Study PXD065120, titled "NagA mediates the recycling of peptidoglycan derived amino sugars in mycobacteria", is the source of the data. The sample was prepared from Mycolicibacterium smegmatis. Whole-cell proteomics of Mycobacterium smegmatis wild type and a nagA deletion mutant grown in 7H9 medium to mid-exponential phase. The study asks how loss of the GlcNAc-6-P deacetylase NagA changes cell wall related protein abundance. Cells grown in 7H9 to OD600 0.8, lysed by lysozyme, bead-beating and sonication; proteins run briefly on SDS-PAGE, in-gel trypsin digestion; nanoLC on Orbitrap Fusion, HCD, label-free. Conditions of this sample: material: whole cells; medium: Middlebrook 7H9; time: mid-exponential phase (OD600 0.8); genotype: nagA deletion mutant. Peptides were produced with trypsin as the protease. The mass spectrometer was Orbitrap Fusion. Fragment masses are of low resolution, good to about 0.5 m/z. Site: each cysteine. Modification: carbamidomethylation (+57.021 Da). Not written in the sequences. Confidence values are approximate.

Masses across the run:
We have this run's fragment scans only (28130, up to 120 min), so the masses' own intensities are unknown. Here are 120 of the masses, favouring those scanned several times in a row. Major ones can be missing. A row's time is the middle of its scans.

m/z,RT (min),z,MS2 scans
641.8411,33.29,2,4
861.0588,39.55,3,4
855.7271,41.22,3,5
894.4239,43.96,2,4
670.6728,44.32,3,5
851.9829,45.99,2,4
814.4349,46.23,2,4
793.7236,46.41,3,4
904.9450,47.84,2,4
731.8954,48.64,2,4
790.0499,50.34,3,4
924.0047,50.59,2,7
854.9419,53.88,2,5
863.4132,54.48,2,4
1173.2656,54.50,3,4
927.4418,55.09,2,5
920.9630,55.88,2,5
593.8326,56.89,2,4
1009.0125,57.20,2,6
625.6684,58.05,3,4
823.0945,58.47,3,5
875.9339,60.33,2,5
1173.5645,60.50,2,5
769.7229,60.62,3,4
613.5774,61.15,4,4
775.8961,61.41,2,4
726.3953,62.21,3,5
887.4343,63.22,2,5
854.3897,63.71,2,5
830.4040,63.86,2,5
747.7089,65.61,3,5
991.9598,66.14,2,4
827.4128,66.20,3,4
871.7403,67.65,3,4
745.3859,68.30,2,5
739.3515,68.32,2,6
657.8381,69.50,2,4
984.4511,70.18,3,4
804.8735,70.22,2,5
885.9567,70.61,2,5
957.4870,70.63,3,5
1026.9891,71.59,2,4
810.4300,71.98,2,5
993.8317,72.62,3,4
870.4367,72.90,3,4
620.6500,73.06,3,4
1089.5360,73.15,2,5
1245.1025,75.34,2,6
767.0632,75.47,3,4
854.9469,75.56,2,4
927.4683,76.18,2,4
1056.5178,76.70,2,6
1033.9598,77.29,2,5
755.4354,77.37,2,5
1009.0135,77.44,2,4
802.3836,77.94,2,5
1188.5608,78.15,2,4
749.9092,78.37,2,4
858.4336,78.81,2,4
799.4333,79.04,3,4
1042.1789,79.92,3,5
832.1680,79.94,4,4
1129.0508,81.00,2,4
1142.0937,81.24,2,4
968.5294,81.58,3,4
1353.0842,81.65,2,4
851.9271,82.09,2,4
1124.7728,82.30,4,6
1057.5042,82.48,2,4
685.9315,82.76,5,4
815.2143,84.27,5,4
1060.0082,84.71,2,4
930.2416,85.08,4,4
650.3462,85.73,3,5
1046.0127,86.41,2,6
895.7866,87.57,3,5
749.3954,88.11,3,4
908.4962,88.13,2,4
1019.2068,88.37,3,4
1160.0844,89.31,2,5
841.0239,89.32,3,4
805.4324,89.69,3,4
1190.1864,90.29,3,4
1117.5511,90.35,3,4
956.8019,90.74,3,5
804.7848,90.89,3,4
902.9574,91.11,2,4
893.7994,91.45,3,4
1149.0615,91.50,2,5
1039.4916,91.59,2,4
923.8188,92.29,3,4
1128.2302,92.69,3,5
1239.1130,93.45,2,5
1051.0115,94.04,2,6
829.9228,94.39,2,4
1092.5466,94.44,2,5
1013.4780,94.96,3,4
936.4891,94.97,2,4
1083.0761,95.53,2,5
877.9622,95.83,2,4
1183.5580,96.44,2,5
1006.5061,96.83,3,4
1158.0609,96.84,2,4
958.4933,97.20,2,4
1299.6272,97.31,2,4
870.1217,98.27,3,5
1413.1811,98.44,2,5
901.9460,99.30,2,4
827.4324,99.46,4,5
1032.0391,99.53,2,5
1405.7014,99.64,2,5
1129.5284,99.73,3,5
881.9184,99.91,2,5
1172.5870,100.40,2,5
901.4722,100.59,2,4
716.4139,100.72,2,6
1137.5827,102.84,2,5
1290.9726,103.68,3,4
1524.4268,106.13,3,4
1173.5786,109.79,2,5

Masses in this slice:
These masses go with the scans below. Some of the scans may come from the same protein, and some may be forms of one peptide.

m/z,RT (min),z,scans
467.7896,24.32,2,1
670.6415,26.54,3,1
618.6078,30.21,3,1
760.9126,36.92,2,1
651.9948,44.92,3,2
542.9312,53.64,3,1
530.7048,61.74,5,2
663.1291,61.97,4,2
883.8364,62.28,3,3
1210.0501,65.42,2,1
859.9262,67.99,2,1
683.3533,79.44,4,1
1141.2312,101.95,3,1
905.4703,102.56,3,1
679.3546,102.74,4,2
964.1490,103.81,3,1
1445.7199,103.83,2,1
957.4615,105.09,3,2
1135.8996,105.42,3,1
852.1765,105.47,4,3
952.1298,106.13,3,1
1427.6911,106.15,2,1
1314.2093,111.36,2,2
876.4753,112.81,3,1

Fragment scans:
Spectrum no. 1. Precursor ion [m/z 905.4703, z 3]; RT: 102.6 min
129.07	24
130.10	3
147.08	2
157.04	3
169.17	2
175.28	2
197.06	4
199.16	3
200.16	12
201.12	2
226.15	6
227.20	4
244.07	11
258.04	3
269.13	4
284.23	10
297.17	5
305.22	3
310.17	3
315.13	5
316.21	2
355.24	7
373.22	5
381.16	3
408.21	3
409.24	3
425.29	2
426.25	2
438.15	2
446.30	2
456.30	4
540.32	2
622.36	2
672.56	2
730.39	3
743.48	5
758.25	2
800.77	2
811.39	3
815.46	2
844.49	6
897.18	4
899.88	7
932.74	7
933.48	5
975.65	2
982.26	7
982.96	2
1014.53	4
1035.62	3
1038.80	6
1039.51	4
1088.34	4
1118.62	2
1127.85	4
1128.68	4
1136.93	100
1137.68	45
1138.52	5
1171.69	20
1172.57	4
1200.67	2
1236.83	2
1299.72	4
What each peak is:
175.28  y1
373.22  y3
730.39  y6
897.18  y15++
932.74  y16++
982.26  y17++
1038.80  y18++
1088.34  y19++
1136.93  y20++
1200.67  y21++
244.07  b2
315.13  b3
540.32  b5
1171.69  b21++
157.04  y1-H2O
355.24  y3-H2O
226.15  b2-H2O
297.17  b3-H2O
Interpretation: ENAKPVIVATQMLESMIENSRPTR
Posterior probability: 90%
Protein: Pyruvate kinase (pyk, I7GAS3)

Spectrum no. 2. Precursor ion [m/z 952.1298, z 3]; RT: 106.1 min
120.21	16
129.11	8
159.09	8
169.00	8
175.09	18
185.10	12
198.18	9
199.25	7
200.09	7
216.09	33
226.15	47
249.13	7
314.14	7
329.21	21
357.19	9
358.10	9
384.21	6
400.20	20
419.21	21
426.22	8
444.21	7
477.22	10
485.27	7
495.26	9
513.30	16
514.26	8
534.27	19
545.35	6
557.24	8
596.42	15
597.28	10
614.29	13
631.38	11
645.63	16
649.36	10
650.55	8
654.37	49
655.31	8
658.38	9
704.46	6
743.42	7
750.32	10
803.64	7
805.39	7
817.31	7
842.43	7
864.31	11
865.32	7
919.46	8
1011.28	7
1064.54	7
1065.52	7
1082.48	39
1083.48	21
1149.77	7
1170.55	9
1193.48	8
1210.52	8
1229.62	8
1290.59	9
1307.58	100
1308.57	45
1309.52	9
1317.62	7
What each peak is:
175.09  y1
419.21  y3
534.27  y4
649.36  y5
750.32  y6
864.31  y7
1082.48  y9
1210.52  y10
1307.58  y11
654.37  y11++
216.09  b2
329.21  b3
400.20  b4
513.30  b5
614.29  b6
1064.54  y9-H2O
1193.48  y10-NH3
1290.59  y11-NH3
495.26  b5-H2O
596.42  b6-H2O
1170.55  b11-H2O
1317.62  b12-H2O
485.27  a5
120.21  imm F
159.09  imm W
865.32  y7 isotope
1083.48  y9 isotope
1308.57  y11 isotope
Interpretation: SQLALTWGTETFIVPQMSNTDDMIR
Posterior probability: 99%
Protein: Pyruvate kinase (pyk, I7GAS3)

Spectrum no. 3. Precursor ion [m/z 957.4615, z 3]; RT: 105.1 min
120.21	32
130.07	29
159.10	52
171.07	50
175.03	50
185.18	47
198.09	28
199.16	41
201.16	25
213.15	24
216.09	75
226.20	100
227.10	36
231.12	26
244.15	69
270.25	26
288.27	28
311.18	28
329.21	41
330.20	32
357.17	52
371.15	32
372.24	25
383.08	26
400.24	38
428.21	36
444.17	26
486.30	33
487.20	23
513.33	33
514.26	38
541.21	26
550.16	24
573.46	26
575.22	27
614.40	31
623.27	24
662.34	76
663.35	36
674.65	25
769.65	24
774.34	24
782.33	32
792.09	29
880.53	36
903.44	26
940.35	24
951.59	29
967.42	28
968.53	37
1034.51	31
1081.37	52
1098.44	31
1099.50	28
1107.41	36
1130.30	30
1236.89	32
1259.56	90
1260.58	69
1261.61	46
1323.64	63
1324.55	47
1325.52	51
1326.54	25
Compared with scan 2, the neutral mass is about 16.00 Da heavier. Shared peaks include scan 2's b2, b3, b4, b5, b6 and y1. Shifted by that mass, divided by the ion's charge: scan 2's y7 to 880.53, y9 to 1098.44, y11 to 1323.64, y11++ to 662.34.
What each peak is:
175.03  y1
288.27  y2
880.53  y7
967.42  y8
1098.44  y9
1323.64  y11
662.34  y11++
216.09  b2
329.21  b3
400.24  b4
513.33  b5
614.40  b6
774.34  b14++
270.25  y2-H2O
198.09  b2-H2O
311.18  b3-H2O
550.16  y4 or y9++
951.59  precursor-H2O+++
120.21  imm F
159.10  imm W
1324.55  y11 isotope
Interpretation: SQLALTWGTETFIVPQMSNTDDM[Oxidation]IR
Posterior probability: 98%
Protein: Pyruvate kinase (pyk, I7GAS3)

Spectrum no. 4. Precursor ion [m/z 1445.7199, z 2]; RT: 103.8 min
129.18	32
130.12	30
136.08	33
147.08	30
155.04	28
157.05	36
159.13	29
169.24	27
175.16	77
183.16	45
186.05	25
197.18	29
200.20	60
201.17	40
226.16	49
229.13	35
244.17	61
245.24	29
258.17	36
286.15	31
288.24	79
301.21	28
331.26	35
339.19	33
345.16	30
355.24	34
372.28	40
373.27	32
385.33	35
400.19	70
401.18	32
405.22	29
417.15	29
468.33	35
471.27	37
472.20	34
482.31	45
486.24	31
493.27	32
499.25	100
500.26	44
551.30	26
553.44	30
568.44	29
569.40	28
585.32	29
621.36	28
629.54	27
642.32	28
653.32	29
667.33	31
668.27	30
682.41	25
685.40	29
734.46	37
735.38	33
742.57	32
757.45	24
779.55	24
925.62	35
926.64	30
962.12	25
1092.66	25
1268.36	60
What each peak is:
175.16  y1
345.16  y3
621.36  y5
734.46  y6
157.05  b2
244.17  b3
642.32  b7
226.16  b3-H2O
339.19  b4-H2O
493.27  b6-H2O
129.18  a2
925.62  y16++ or b10-NH3
Interpretation: GVSLPGMNVSVPAMSEKDIEDLEFAVR
Posterior probability: 90%
Protein: Pyruvate kinase (pyk, I7GAS3)

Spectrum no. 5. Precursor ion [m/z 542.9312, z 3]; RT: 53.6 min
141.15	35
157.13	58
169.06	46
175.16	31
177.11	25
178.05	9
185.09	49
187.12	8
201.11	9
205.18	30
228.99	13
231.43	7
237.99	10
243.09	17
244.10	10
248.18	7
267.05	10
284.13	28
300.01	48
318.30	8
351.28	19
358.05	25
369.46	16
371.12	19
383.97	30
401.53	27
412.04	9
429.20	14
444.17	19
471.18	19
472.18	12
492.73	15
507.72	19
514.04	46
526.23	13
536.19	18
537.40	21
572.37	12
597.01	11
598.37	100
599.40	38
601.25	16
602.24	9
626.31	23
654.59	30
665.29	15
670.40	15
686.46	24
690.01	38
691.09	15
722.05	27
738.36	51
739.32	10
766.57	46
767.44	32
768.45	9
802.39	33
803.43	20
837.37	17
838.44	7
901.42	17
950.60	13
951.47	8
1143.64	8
What each peak is:
175.16  y1
536.19  y4
665.29  y5
802.39  y6
901.42  y7
507.72  y8++
1143.64  y9
572.37  y9++
686.46  y11++
722.05  y12++
514.04  y13+++
185.09  b2
371.12  b4
157.13  a2 or y1-H2O
803.43  y6 isotope
Interpretation: SPADIELVHEVM[Oxidation]DR
Posterior probability: 99%
Protein: Pyruvate kinase (pyk, I7GAS3)

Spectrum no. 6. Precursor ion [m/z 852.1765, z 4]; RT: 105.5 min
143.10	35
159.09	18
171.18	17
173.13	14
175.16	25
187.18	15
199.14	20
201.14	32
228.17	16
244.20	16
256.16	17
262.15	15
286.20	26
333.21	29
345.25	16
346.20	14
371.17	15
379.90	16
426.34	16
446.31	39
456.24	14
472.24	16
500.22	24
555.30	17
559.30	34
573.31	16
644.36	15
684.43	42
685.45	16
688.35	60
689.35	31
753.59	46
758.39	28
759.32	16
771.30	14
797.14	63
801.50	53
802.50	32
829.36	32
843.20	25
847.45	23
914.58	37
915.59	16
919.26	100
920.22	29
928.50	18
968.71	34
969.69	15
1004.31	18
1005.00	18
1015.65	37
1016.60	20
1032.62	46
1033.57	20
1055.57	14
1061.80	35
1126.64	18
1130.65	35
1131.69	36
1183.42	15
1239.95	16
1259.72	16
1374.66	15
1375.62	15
What each peak is:
175.16  y1
345.25  y3
684.43  y6
847.45  y7
1032.62  y9
1131.69  y10
753.59  y14++
797.14  y15++
919.26  y17++
968.71  y18++
1004.31  y19++
1061.80  y20++
1183.42  y23++
1239.95  y24++
201.14  b2
573.31  b6
644.36  b7
758.39  b8
829.36  b9
928.50  b10
256.16  y2-H2O
555.30  b6-H2O
244.20  a3
173.13  a2 or y3++
456.24  b5-H2O or y4-H2O
685.45  y6 isotope
759.32  b8 isotope
1033.57  y9 isotope
Interpretation: AEASDVANAVLDGADAVMLSGETSVGKYPLEAVR
Posterior probability: 99%
Protein: Pyruvate kinase (pyk, I7GAS3)

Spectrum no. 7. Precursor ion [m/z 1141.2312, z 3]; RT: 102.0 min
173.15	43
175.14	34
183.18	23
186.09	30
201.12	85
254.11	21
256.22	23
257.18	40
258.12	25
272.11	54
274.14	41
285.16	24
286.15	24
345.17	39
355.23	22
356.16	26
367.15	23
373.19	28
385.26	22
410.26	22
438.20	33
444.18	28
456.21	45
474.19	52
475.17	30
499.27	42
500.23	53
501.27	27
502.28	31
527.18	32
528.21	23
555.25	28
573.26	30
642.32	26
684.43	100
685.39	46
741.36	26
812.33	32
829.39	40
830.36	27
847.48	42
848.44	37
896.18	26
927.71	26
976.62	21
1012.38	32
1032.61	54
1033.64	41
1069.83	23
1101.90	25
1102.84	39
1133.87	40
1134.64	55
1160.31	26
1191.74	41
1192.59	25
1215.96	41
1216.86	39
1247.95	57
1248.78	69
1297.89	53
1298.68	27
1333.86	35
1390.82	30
Compared with scan 6, this peptide measures about 15.99 Da heavier. Shared peaks include that scan's b2, b6, b9, y1, y3, y6, y7 and y9. Shifted by that mass, divided by the ion's charge: that scan's y18++ to 976.62, y19++ to 1012.38, y20++ to 1069.83, y24++ to 1247.95.
What each peak is:
175.14  y1
274.14  y2
345.17  y3
684.43  y6
847.48  y7
1032.61  y9
976.62  y18++
1012.38  y19++
1069.83  y20++
1133.87  y22++
1247.95  y24++
201.12  b2
272.11  b3
573.26  b6
829.39  b9
1102.84  b23++
256.22  y2-H2O
183.18  b2-H2O
254.11  b3-H2O
456.21  b5-H2O
555.25  b6-H2O
741.36  b8-NH3
812.33  b9-NH3
173.15  a2
474.19  b5 or y4
685.39  y6 isotope
830.36  b9 isotope
1033.64  y9 isotope
Interpretation: AEASDVANAVLDGADAVM[Oxidation]LSGETSVGKYPLEAVR
Posterior probability: 90%
Protein: Pyruvate kinase (pyk, I7GAS3)

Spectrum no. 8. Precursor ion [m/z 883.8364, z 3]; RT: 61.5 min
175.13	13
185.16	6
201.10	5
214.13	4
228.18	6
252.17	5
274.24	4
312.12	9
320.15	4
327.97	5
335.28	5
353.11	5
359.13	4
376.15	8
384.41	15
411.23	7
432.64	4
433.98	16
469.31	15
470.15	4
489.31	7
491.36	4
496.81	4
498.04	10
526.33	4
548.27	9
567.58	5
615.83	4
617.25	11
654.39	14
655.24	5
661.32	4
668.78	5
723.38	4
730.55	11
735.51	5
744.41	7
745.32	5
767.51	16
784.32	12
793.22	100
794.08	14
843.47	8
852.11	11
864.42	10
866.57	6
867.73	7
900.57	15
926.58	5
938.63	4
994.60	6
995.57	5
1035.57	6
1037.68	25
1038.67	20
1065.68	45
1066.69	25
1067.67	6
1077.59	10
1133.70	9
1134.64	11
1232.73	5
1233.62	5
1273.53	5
What each peak is:
175.13  y1
312.12  y2
411.23  y3
548.27  y4
661.32  y5
1133.70  y10
1232.73  y11
744.41  y14++
793.22  y15++
214.13  b2
654.39  b6
767.51  b7
384.41  b7++
866.57  b8
433.98  b8++
469.31  b9++
994.60  b10
498.04  b10++
1065.68  b11
938.63  b20++
735.51  y14-H2O++
1037.68  a11
1134.64  a12
655.24  b6 isotope
995.57  b10 isotope
1066.69  b11 isotope
1233.62  y11 isotope
Interpretation: RGELVVIVAGAPPGTVGSTNLIHVHR
Posterior probability: 99%
Protein: Pyruvate kinase (pyk, I7GAS3)

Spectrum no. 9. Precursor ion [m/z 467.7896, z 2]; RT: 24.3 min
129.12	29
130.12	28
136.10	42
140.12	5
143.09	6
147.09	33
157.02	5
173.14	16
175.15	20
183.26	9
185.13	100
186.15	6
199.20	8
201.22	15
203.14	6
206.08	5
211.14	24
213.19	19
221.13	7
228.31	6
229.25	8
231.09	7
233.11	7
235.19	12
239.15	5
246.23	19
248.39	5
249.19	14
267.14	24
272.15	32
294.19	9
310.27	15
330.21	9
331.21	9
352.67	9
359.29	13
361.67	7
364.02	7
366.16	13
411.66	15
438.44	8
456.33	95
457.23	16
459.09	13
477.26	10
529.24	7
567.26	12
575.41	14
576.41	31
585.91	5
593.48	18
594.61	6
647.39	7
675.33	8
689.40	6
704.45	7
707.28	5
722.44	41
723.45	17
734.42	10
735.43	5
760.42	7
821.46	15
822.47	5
What each peak is:
147.09  y1
246.23  y2
359.29  y3
456.33  y4
593.48  y5
722.44  y6
821.46  y7
213.19  b2
576.41  b5
689.40  b6
129.12  y1-H2O
575.41  y5-H2O
704.45  y6-H2O
185.13  a2
459.09  precursor-H2O++
457.23  y4 isotope
594.61  y5 isotope
723.45  y6 isotope
822.47  y7 isotope
Interpretation: LVEHPLVK
Posterior probability: 99%
Protein: Aldehyde Dehydrogenase (MSMEI_6692, I7FVX0)

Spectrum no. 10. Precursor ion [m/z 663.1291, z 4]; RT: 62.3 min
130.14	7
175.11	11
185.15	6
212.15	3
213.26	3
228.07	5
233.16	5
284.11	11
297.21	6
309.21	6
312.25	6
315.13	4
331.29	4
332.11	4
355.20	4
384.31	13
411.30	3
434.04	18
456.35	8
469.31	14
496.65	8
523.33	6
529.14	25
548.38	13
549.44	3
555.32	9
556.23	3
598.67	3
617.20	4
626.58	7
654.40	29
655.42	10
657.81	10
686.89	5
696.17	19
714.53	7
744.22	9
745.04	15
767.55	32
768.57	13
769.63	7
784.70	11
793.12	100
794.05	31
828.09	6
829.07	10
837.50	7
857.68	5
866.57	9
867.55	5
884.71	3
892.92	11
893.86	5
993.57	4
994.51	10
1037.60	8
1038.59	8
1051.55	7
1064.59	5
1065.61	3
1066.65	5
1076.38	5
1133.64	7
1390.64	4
The same neutral mass as scan 8, at another charge. Shared peaks include that scan's b10, y1, y2, y3, y4, y10, y14++ and y15++.
What each peak is:
175.11  y1
312.25  y2
411.30  y3
548.38  y4
331.29  y5++
1133.64  y10
1390.64  y13
696.17  y13++
744.22  y14++
793.12  y15++
529.14  y15+++
892.92  y18++
456.35  b4
555.32  b5
654.40  b6
767.55  b7
384.31  b7++
866.57  b8
434.04  b8++
469.31  b9++
994.51  b10
1051.55  b22++
686.89  y13-H2O++
315.13  a3
1037.60  a11
549.44  y4 isotope
556.23  b5 isotope
655.42  b6 isotope
768.57  b7 isotope
867.55  b8 isotope
Interpretation: RGELVVIVAGAPPGTVGSTNLIHVHR
Posterior probability: 99%
Protein: Pyruvate kinase (pyk, I7GAS3)

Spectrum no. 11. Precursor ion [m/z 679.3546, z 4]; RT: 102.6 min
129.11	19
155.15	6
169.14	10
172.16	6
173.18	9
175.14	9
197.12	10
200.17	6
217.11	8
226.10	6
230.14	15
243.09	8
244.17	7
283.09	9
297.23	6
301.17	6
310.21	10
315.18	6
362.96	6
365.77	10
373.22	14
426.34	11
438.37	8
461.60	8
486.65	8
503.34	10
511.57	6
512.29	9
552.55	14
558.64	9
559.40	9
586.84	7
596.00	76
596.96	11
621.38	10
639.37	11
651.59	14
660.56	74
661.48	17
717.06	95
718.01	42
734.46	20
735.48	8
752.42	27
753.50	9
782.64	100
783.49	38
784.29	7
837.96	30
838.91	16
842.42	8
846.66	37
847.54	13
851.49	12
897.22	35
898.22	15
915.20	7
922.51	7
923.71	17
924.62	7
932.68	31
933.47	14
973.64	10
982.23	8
The same neutral mass as scan 1, at another charge and at about the same time. The peaks in common include scan 1's b3, y1, y3, y15++, y16++ and y17++.
What each peak is:
175.14  y1
373.22  y3
365.77  y6++
552.55  y9++
596.00  y10++
660.56  y11++
717.06  y12++
782.64  y13++
846.66  y14++
897.22  y15++
932.68  y16++
982.23  y17++
315.18  b3
639.37  b6
752.42  b7
851.49  b8
922.51  b9
842.42  y7-NH3
226.10  b2-H2O
297.23  b3-H2O
621.38  b6-H2O
734.46  b7-H2O
426.34  b8++ or b4-NH3
735.48  b7-H2O isotope
753.50  b7 isotope
Interpretation: ENAKPVIVATQMLESMIENSRPTR
Posterior probability: 99%
Protein: Pyruvate kinase (pyk, I7GAS3)

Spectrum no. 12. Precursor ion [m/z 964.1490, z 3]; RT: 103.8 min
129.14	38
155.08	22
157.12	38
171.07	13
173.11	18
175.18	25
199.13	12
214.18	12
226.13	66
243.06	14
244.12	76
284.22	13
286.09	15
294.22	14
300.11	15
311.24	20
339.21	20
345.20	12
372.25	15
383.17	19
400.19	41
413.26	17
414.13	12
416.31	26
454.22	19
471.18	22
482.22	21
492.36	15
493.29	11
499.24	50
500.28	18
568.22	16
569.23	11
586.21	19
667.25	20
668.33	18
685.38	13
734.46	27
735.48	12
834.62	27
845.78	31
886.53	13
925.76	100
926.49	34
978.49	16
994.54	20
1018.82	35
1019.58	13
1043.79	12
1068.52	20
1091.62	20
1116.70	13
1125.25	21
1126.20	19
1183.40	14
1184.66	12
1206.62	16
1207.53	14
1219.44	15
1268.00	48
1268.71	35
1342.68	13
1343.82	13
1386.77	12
Same neutral mass as scan 4, in a different charge state and at about the same time. Recurring here: scan 4's b2, b3, y1, y3 and y6.
What each peak is:
175.18  y1
345.20  y3
173.11  y3++
492.36  y4
311.24  y5++
734.46  y6
978.49  y8
1091.62  y9
1206.62  y10
925.76  y16++
1018.82  y18++
1068.52  y19++
1125.25  y20++
1219.44  y22++
1268.00  y23++
845.78  y23+++
157.12  b2
244.12  b3
454.22  b5
226.13  b3-H2O
339.21  b4-H2O
129.14  a2
735.48  y6 isotope
1207.53  y10 isotope
Interpretation: GVSLPGMNVSVPAMSEKDIEDLEFAVR
Posterior probability: 99%
Protein: Pyruvate kinase (pyk, I7GAS3)

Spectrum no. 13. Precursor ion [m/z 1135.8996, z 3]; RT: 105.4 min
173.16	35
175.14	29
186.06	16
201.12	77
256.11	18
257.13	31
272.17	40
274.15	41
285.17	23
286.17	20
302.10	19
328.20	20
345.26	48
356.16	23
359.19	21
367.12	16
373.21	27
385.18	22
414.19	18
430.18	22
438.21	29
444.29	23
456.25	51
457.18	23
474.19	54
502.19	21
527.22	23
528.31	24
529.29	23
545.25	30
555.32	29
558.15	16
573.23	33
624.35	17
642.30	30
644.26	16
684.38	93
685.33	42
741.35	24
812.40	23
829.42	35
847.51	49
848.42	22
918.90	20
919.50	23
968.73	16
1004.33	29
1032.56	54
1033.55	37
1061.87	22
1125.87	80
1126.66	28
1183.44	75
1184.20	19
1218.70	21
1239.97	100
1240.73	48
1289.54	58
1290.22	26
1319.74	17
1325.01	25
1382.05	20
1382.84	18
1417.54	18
Same neutral mass as scan 6, in a different charge state and at about the same time. The peaks in common include that scan's y7, y9, y17++, y18++, y19++, y20++, y23++ and y24++.
What each peak is:
175.14  y1
274.15  y2
345.26  y3
684.38  y6
847.51  y7
1032.56  y9
1218.70  y11
1319.74  y12
918.90  y17++
968.73  y18++
1004.33  y19++
1061.87  y20++
1125.87  y22++
1183.44  y23++
1239.97  y24++
1289.54  y25++
1325.01  y26++
1382.05  y27++
1417.54  y28++
201.12  b2
272.17  b3
359.19  b4
573.23  b6
644.26  b7
829.42  b9
256.11  y2-H2O
257.13  y2-NH3
328.20  y3-NH3
555.32  b6-H2O
741.35  b8-NH3
812.40  b9-NH3
545.25  a6
173.16  a2 or y3++
456.25  y4-H2O or b5-H2O
474.19  b5 or y4
685.33  y6 isotope
848.42  y7 isotope
1033.55  y9 isotope
Interpretation: AEASDVANAVLDGADAVMLSGETSVGKYPLEAVR
Posterior probability: 98%
Protein: Pyruvate kinase (pyk, I7GAS3)

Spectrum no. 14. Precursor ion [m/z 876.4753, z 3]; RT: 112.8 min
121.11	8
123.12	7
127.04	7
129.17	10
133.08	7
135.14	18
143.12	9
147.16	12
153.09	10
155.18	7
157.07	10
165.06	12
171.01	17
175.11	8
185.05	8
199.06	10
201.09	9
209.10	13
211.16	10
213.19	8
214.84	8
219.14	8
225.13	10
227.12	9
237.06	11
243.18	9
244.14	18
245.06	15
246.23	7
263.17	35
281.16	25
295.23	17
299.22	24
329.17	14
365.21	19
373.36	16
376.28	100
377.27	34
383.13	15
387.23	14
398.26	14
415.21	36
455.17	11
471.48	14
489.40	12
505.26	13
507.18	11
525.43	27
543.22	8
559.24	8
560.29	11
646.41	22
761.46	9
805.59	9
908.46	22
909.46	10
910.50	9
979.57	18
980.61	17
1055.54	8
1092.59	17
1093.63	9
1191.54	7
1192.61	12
What each peak is:
175.11  y1
646.41  y6
761.46  y7
908.46  y8
979.57  y9
1092.59  y10
243.18  b2
299.22  b5++
157.07  y1-H2O
225.13  b2-H2O
909.46  y8 isotope
1093.63  y10 isotope
Interpretation: LEKPEAIENLEAVVLAFDAVMVAR
Posterior probability: 99%
Protein: Pyruvate kinase (pyk, I7GAS3)

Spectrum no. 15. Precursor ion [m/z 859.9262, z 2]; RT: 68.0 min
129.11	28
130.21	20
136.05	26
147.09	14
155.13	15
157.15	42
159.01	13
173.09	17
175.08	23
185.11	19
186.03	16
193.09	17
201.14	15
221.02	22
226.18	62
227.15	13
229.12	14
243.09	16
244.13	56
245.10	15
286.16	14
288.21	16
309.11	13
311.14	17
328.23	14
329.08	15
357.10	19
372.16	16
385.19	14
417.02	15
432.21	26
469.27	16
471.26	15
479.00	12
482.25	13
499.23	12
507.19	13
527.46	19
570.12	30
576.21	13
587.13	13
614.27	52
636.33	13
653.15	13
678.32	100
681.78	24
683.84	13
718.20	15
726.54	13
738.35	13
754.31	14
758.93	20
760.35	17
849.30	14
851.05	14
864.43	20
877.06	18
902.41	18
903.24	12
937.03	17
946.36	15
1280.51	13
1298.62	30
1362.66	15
Relative to scan 12, this peptide measures about 1171.59 Da lighter. The peaks in common include scan 12's b2 and b3. Moved by the same mass, divided by the ion's charge: scan 12's y19++ to 482.25 (y9++ here), y23++ to 681.78 (y13++ here).
What each peak is:
147.09  y1
678.32  y6
864.43  y8
482.25  y9++
1362.66  y13
681.78  y13++
157.15  b2
244.13  b3
357.10  b4
760.35  y7-NH3
226.18  b3-H2O
614.27  a7
129.11  a2 or y1-H2O
738.35  b8-H2O or y14++
851.05  precursor-H2O++
Interpretation: GVSLPGMNVSVPAM[Oxidation]SEK
Posterior probability: 90%
Protein: Pyruvate kinase (pyk, I7GAS3)

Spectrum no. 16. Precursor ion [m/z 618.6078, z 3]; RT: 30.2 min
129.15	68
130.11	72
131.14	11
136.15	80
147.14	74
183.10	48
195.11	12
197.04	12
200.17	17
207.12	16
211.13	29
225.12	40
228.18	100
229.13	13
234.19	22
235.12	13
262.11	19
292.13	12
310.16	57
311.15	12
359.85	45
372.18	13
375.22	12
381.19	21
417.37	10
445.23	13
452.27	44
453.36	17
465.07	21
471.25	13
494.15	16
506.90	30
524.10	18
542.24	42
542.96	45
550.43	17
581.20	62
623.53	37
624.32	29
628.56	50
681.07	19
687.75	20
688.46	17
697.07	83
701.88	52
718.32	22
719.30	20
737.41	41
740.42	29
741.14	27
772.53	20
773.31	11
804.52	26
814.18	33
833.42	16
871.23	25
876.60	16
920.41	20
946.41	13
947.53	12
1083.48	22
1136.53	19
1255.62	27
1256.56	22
What each peak is:
147.14  y1
310.16  y2
381.19  y3
452.27  y4
718.32  y6
359.85  y6++
833.42  y7
417.37  y7++
920.41  y8
1083.48  y9
542.24  y9++
1255.62  y11
628.56  y11++
697.07  y12++
465.07  y12+++
740.42  y13++
494.15  y13+++
814.18  y14++
871.23  y15++
228.18  b2
375.22  b3
1136.53  b10
701.88  b12++
737.41  b13++
129.15  y1-H2O
130.11  y1-NH3
211.13  b2-NH3
445.23  b4-NH3
200.17  a2
581.20  y5 or y15+++
136.15  imm Y
453.36  y4 isotope
1256.56  y11 isotope
Interpretation: LNFSHGDYSDHEAAYK
Posterior probability: 99%
Protein: Pyruvate kinase (pyk, I7GAS3)

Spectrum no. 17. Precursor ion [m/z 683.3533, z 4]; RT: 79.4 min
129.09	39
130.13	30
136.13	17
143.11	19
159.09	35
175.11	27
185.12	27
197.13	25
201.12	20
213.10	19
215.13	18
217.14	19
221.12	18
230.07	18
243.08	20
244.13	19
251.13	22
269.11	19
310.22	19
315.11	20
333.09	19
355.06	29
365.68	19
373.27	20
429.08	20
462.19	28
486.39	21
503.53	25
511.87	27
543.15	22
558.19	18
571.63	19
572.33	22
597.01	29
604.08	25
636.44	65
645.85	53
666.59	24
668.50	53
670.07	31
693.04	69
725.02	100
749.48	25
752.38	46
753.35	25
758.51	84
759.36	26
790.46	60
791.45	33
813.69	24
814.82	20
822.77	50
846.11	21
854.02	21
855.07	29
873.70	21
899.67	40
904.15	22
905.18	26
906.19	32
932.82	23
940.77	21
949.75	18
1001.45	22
Relative to scan 11, the neutral mass is about 15.99 Da heavier. Recurring here: scan 11's b3, b7, y1, y3 and y6++. Shifted by that mass, divided by the ion's charge: that scan's y11++ to 668.50, y12++ to 725.02, y13++ to 790.46, y15++ to 905.18, y16++ to 940.77.
What each peak is:
175.11  y1
373.27  y3
365.68  y6++
668.50  y11++
725.02  y12++
790.46  y13++
905.18  y15++
940.77  y16++
315.11  b3
752.38  b7
1001.45  b18++
753.35  b7 isotope
Interpretation: ENAKPVIVATQMLESM[Oxidation]IENSRPTR
Posterior probability: 99%
Protein: Pyruvate kinase (pyk, I7GAS3)

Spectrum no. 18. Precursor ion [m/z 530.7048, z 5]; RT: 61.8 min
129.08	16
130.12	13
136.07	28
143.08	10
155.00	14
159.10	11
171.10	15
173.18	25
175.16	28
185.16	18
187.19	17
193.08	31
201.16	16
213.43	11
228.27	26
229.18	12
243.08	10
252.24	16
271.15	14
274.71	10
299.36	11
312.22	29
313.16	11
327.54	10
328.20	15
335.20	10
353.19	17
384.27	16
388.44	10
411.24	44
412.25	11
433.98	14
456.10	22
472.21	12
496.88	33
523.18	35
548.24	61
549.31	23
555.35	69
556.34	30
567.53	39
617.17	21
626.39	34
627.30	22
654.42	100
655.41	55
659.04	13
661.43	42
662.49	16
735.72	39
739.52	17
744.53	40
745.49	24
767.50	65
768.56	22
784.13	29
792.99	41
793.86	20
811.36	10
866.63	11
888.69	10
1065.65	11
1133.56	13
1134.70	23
The same neutral mass as scan 8, in a different charge state and at about the same time. Shared peaks include that scan's y1, y2, y3, y4, y5, y10, y14++ and y15++.
What each peak is:
175.16  y1
312.22  y2
411.24  y3
548.24  y4
274.71  y4++
661.43  y5
1133.56  y10
567.53  y10++
744.53  y14++
496.88  y14+++
792.99  y15++
555.35  b5
654.42  b6
767.50  b7
384.27  b7++
866.63  b8
433.98  b8++
1065.65  b11
659.04  b14++
784.13  y15-H2O++
129.08  a1
739.52  a7
1134.70  a12
412.25  y3 isotope
549.31  y4 isotope
556.34  b5 isotope
655.41  b6 isotope
662.49  y5 isotope
768.56  b7 isotope
Interpretation: RGELVVIVAGAPPGTVGSTNLIHVHR
Posterior probability: 99%
Protein: Pyruvate kinase (pyk, I7GAS3)

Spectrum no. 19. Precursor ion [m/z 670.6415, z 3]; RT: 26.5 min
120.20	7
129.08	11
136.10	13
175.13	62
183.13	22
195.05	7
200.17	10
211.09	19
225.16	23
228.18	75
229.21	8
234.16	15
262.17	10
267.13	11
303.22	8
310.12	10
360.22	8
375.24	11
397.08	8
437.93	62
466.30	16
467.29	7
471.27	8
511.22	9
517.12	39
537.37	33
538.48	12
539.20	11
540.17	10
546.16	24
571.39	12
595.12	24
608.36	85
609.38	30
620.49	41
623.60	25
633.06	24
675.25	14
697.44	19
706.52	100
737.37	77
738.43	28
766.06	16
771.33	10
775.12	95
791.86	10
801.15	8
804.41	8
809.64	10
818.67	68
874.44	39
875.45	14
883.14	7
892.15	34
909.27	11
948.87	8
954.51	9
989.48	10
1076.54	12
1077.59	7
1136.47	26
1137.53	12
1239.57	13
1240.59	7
Relative to scan 16, this peptide measures about 156.10 Da heavier. The peaks in common include scan 16's b2, b3 and b10. Moved by the same mass: that scan's y1 to 303.22 (y2 here), y2 to 466.30 (y3 here), y3 to 537.37 (y4 here), y4 to 608.36 (y5 here), y6 to 874.44 (y7 here).
What each peak is:
175.13  y1
303.22  y2
466.30  y3
537.37  y4
608.36  y5
737.37  y6
874.44  y7
437.93  y7++
989.48  y8
1076.54  y9
539.20  y9++
1239.57  y10
620.49  y10++
706.52  y12++
471.27  y12+++
775.12  y13++
517.12  y13+++
818.67  y14++
546.16  y14+++
892.15  y15++
595.12  y15+++
948.87  y16++
633.06  y16+++
228.18  b2
375.24  b3
771.33  b7
511.22  b9++
1136.47  b10
697.44  y12-H2O++
766.06  y13-H2O++
883.14  y15-H2O++
211.09  b2-NH3
200.17  a2
120.20  imm F
136.10  imm Y
467.29  y3 isotope
538.48  y4 isotope
609.38  y5 isotope
738.43  y6 isotope
875.45  y7 isotope
1077.59  y9 isotope
1137.53  b10 isotope
1240.59  y10 isotope
Interpretation: LNFSHGDYSDHEAAYKR
Posterior probability: 99%
Protein: Pyruvate kinase (pyk, I7GAS3)

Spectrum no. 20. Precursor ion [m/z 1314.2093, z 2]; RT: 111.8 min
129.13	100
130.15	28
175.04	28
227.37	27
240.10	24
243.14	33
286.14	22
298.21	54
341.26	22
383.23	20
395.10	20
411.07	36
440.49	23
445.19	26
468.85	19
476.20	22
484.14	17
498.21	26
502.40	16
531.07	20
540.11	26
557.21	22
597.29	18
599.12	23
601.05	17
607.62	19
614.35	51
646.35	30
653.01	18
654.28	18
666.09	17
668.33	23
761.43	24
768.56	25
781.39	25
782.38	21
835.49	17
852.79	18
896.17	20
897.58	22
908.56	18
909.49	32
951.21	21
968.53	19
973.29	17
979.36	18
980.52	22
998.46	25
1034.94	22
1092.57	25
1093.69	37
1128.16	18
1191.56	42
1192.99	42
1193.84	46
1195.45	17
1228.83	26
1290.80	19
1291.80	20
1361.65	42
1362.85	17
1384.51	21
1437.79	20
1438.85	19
Same neutral mass as scan 14, at another charge. The peaks in common include that scan's b2, y1, y6, y7, y8, y9 and y10.
What each peak is:
175.04  y1
476.20  y4
646.35  y6
761.43  y7
908.56  y8
979.36  y9
1092.57  y10
1191.56  y11
1290.80  y12
1361.65  y13
980.52  y18++
1192.99  y22++
243.14  b2
597.29  b5
668.33  b6
781.39  b7
768.56  b14++
557.21  y5-H2O
1291.80  y12 isotope
1362.85  y13 isotope
Interpretation: LEKPEAIENLEAVVLAFDAVMVAR
Posterior probability: 99%
Protein: Pyruvate kinase (pyk, I7GAS3)

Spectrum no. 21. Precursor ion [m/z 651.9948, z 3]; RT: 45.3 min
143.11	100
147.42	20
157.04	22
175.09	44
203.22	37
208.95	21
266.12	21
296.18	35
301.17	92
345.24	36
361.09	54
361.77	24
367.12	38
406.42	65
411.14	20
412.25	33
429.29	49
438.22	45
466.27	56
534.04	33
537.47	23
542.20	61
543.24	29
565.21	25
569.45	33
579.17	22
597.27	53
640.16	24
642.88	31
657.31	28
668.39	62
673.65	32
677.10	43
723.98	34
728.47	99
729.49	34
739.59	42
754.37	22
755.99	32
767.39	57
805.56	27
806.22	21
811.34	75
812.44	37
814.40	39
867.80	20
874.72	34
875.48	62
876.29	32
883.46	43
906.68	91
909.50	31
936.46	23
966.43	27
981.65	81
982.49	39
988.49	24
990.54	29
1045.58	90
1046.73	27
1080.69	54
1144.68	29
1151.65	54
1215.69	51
What each peak is:
301.17  y3
429.29  y4
657.31  y6
728.47  y7
875.48  y8
988.49  y9
1045.58  y10
1144.68  y11
1215.69  y12
677.10  y13++
755.99  y15++
805.56  y16++
537.47  y16+++
906.68  y18++
143.11  b2
345.24  b4
909.50  b10
966.43  b11
754.37  b16-H2O++
729.49  y7 isotope
876.29  y8 isotope
1046.73  y10 isotope
Interpretation: AASDVTGHAVGIM[Oxidation]ADLQGPK
Posterior probability: 99%
Protein: Pyruvate kinase (pyk, I7GAS3)

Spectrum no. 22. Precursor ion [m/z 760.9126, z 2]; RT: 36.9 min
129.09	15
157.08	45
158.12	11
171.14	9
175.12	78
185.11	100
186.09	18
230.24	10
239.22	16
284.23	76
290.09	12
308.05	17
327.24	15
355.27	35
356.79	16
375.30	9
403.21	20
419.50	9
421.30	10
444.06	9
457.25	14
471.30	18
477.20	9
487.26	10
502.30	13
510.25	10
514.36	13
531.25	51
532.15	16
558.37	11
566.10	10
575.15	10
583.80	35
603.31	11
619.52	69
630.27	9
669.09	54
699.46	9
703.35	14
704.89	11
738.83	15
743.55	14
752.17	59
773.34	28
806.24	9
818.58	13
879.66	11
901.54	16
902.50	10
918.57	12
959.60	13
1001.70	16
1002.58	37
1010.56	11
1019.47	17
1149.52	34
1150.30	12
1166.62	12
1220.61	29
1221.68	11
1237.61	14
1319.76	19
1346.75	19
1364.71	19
What each peak is:
175.12  y1
531.25  y4
703.35  y6
918.57  y8
1019.47  y9
510.25  y9++
1166.62  y10
583.80  y10++
1237.61  y11
619.52  y11++
669.09  y12++
185.11  b2
284.23  b3
355.27  b4
502.30  b5
603.31  b6
818.58  b8
1346.75  b13
514.36  y4-NH3
1220.61  y11-NH3
327.24  a4
157.08  a2 or y1-H2O
752.17  precursor-H2O++
532.15  y4 isotope
1221.68  y11-NH3 isotope
Interpretation: ALVAFTQSGDTVRR
Posterior probability: 99%
Protein: Pyruvate kinase (pyk, I7GAS3)

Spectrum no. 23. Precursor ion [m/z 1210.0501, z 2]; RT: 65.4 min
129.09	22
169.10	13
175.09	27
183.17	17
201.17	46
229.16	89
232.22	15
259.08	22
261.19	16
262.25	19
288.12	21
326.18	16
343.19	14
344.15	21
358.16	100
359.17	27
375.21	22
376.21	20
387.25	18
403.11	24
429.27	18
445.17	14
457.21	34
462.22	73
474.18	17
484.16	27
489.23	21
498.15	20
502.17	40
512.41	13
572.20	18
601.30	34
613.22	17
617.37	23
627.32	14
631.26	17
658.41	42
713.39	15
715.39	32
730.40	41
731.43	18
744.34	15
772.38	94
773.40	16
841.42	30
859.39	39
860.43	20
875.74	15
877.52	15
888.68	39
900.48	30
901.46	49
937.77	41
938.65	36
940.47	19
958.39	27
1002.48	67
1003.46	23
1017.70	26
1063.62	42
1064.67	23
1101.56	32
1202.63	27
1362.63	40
What each peak is:
261.19  y2
375.21  y3
462.22  y4
658.41  y6
715.39  y7
772.38  y8
901.46  y9
1002.48  y10
1101.56  y11
1202.63  y12
1362.63  y13
229.16  b2
358.16  b3
457.21  b4
572.20  b5
744.34  b7
859.39  b8
958.39  b9
129.09  y1-H2O
445.17  y4-NH3
841.42  b8-H2O
940.47  b9-H2O
201.17  a2
429.27  a4
601.30  a6
359.17  b3 isotope
773.40  y8 isotope
860.43  b8 isotope
1003.46  y10 isotope
Interpretation: VEEVDGDDVVCTVTEGGPVSNNK
Posterior probability: 99%
Protein: Pyruvate kinase (pyk, I7GAS3)

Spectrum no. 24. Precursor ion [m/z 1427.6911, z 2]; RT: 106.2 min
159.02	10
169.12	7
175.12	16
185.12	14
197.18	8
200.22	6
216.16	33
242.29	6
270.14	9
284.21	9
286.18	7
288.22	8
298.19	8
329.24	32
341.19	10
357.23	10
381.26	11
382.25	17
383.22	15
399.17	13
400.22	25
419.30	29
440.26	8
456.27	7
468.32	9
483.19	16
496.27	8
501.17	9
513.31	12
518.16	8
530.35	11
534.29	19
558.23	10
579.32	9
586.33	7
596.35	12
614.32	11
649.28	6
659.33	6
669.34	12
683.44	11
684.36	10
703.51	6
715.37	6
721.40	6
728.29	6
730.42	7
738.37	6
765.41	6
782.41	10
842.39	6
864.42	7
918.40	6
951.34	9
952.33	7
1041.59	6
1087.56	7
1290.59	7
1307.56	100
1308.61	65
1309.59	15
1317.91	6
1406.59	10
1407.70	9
Same neutral mass as scan 2, at another charge and at about the same time. Recurring here: scan 2's b5, b6, y1, y3, y4, y5, y7 and y11.
What each peak is:
175.12  y1
288.22  y2
419.30  y3
534.29  y4
649.28  y5
864.42  y7
951.34  y8
1307.56  y11
1406.59  y12
216.16  b2
329.24  b3
400.22  b4
513.31  b5
614.32  b6
1087.56  b10
270.14  y2-H2O
1290.59  y11-NH3
382.25  b4-H2O
496.27  b5-NH3
596.35  b6-H2O
782.41  b7-H2O
586.33  a6
159.02  imm W
1308.61  y11 isotope
1407.70  y12 isotope
Interpretation: SQLALTWGTETFIVPQMSNTDDMIR
Posterior probability: 99%
Protein: Pyruvate kinase (pyk, I7GAS3)

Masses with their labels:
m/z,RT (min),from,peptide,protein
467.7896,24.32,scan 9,LVEHPLVK,Aldehyde Dehydrogenase (I7FVX0)
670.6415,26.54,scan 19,LNFSHGDYSDHEAAYKR,pyk
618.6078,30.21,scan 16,LNFSHGDYSDHEAAYK,pyk
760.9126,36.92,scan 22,ALVAFTQSGDTVRR,pyk
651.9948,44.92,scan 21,AASDVTGHAVGIM[Oxidation]ADLQGPK,pyk
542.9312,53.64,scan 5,SPADIELVHEVM[Oxidation]DR,pyk
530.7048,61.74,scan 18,RGELVVIVAGAPPGTVGSTNLIHVHR,pyk
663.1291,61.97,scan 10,RGELVVIVAGAPPGTVGSTNLIHVHR,pyk
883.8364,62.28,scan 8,RGELVVIVAGAPPGTVGSTNLIHVHR,pyk
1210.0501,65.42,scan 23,VEEVDGDDVVCTVTEGGPVSNNK,pyk
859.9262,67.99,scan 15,GVSLPGMNVSVPAM[Oxidation]SEK,pyk
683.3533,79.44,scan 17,ENAKPVIVATQMLESM[Oxidation]IENSRPTR,pyk
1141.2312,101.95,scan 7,AEASDVANAVLDGADAVM[Oxidation]LSGETSVGKYPLEAVR,pyk
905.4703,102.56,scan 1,ENAKPVIVATQMLESMIENSRPTR,pyk
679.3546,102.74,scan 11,ENAKPVIVATQMLESMIENSRPTR,pyk
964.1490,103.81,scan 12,GVSLPGMNVSVPAMSEKDIEDLEFAVR,pyk
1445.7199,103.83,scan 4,GVSLPGMNVSVPAMSEKDIEDLEFAVR,pyk
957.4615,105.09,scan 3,SQLALTWGTETFIVPQMSNTDDM[Oxidation]IR,pyk
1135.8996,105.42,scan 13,AEASDVANAVLDGADAVMLSGETSVGKYPLEAVR,pyk
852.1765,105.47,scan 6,AEASDVANAVLDGADAVMLSGETSVGKYPLEAVR,pyk
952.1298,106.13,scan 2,SQLALTWGTETFIVPQMSNTDDMIR,pyk
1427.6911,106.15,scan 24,SQLALTWGTETFIVPQMSNTDDMIR,pyk
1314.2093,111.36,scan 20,LEKPEAIENLEAVVLAFDAVMVAR,pyk
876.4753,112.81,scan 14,LEKPEAIENLEAVVLAFDAVMVAR,pyk

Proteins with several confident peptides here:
- Scans 1, 2, 3, 4, 5, 6, 7, 8, 10, 11, 12, 13, 14, 15, 16, 17, 18, 19, 20, 21, 22, 23 and 24: 13 peptides of Pyruvate kinase (pyk, I7GAS3). These scans cover residues 34-50, 53-72, 133-182, 195-208, 219-242, 267-324, 369-382, 403-427 and 441-466 of its 472 residues.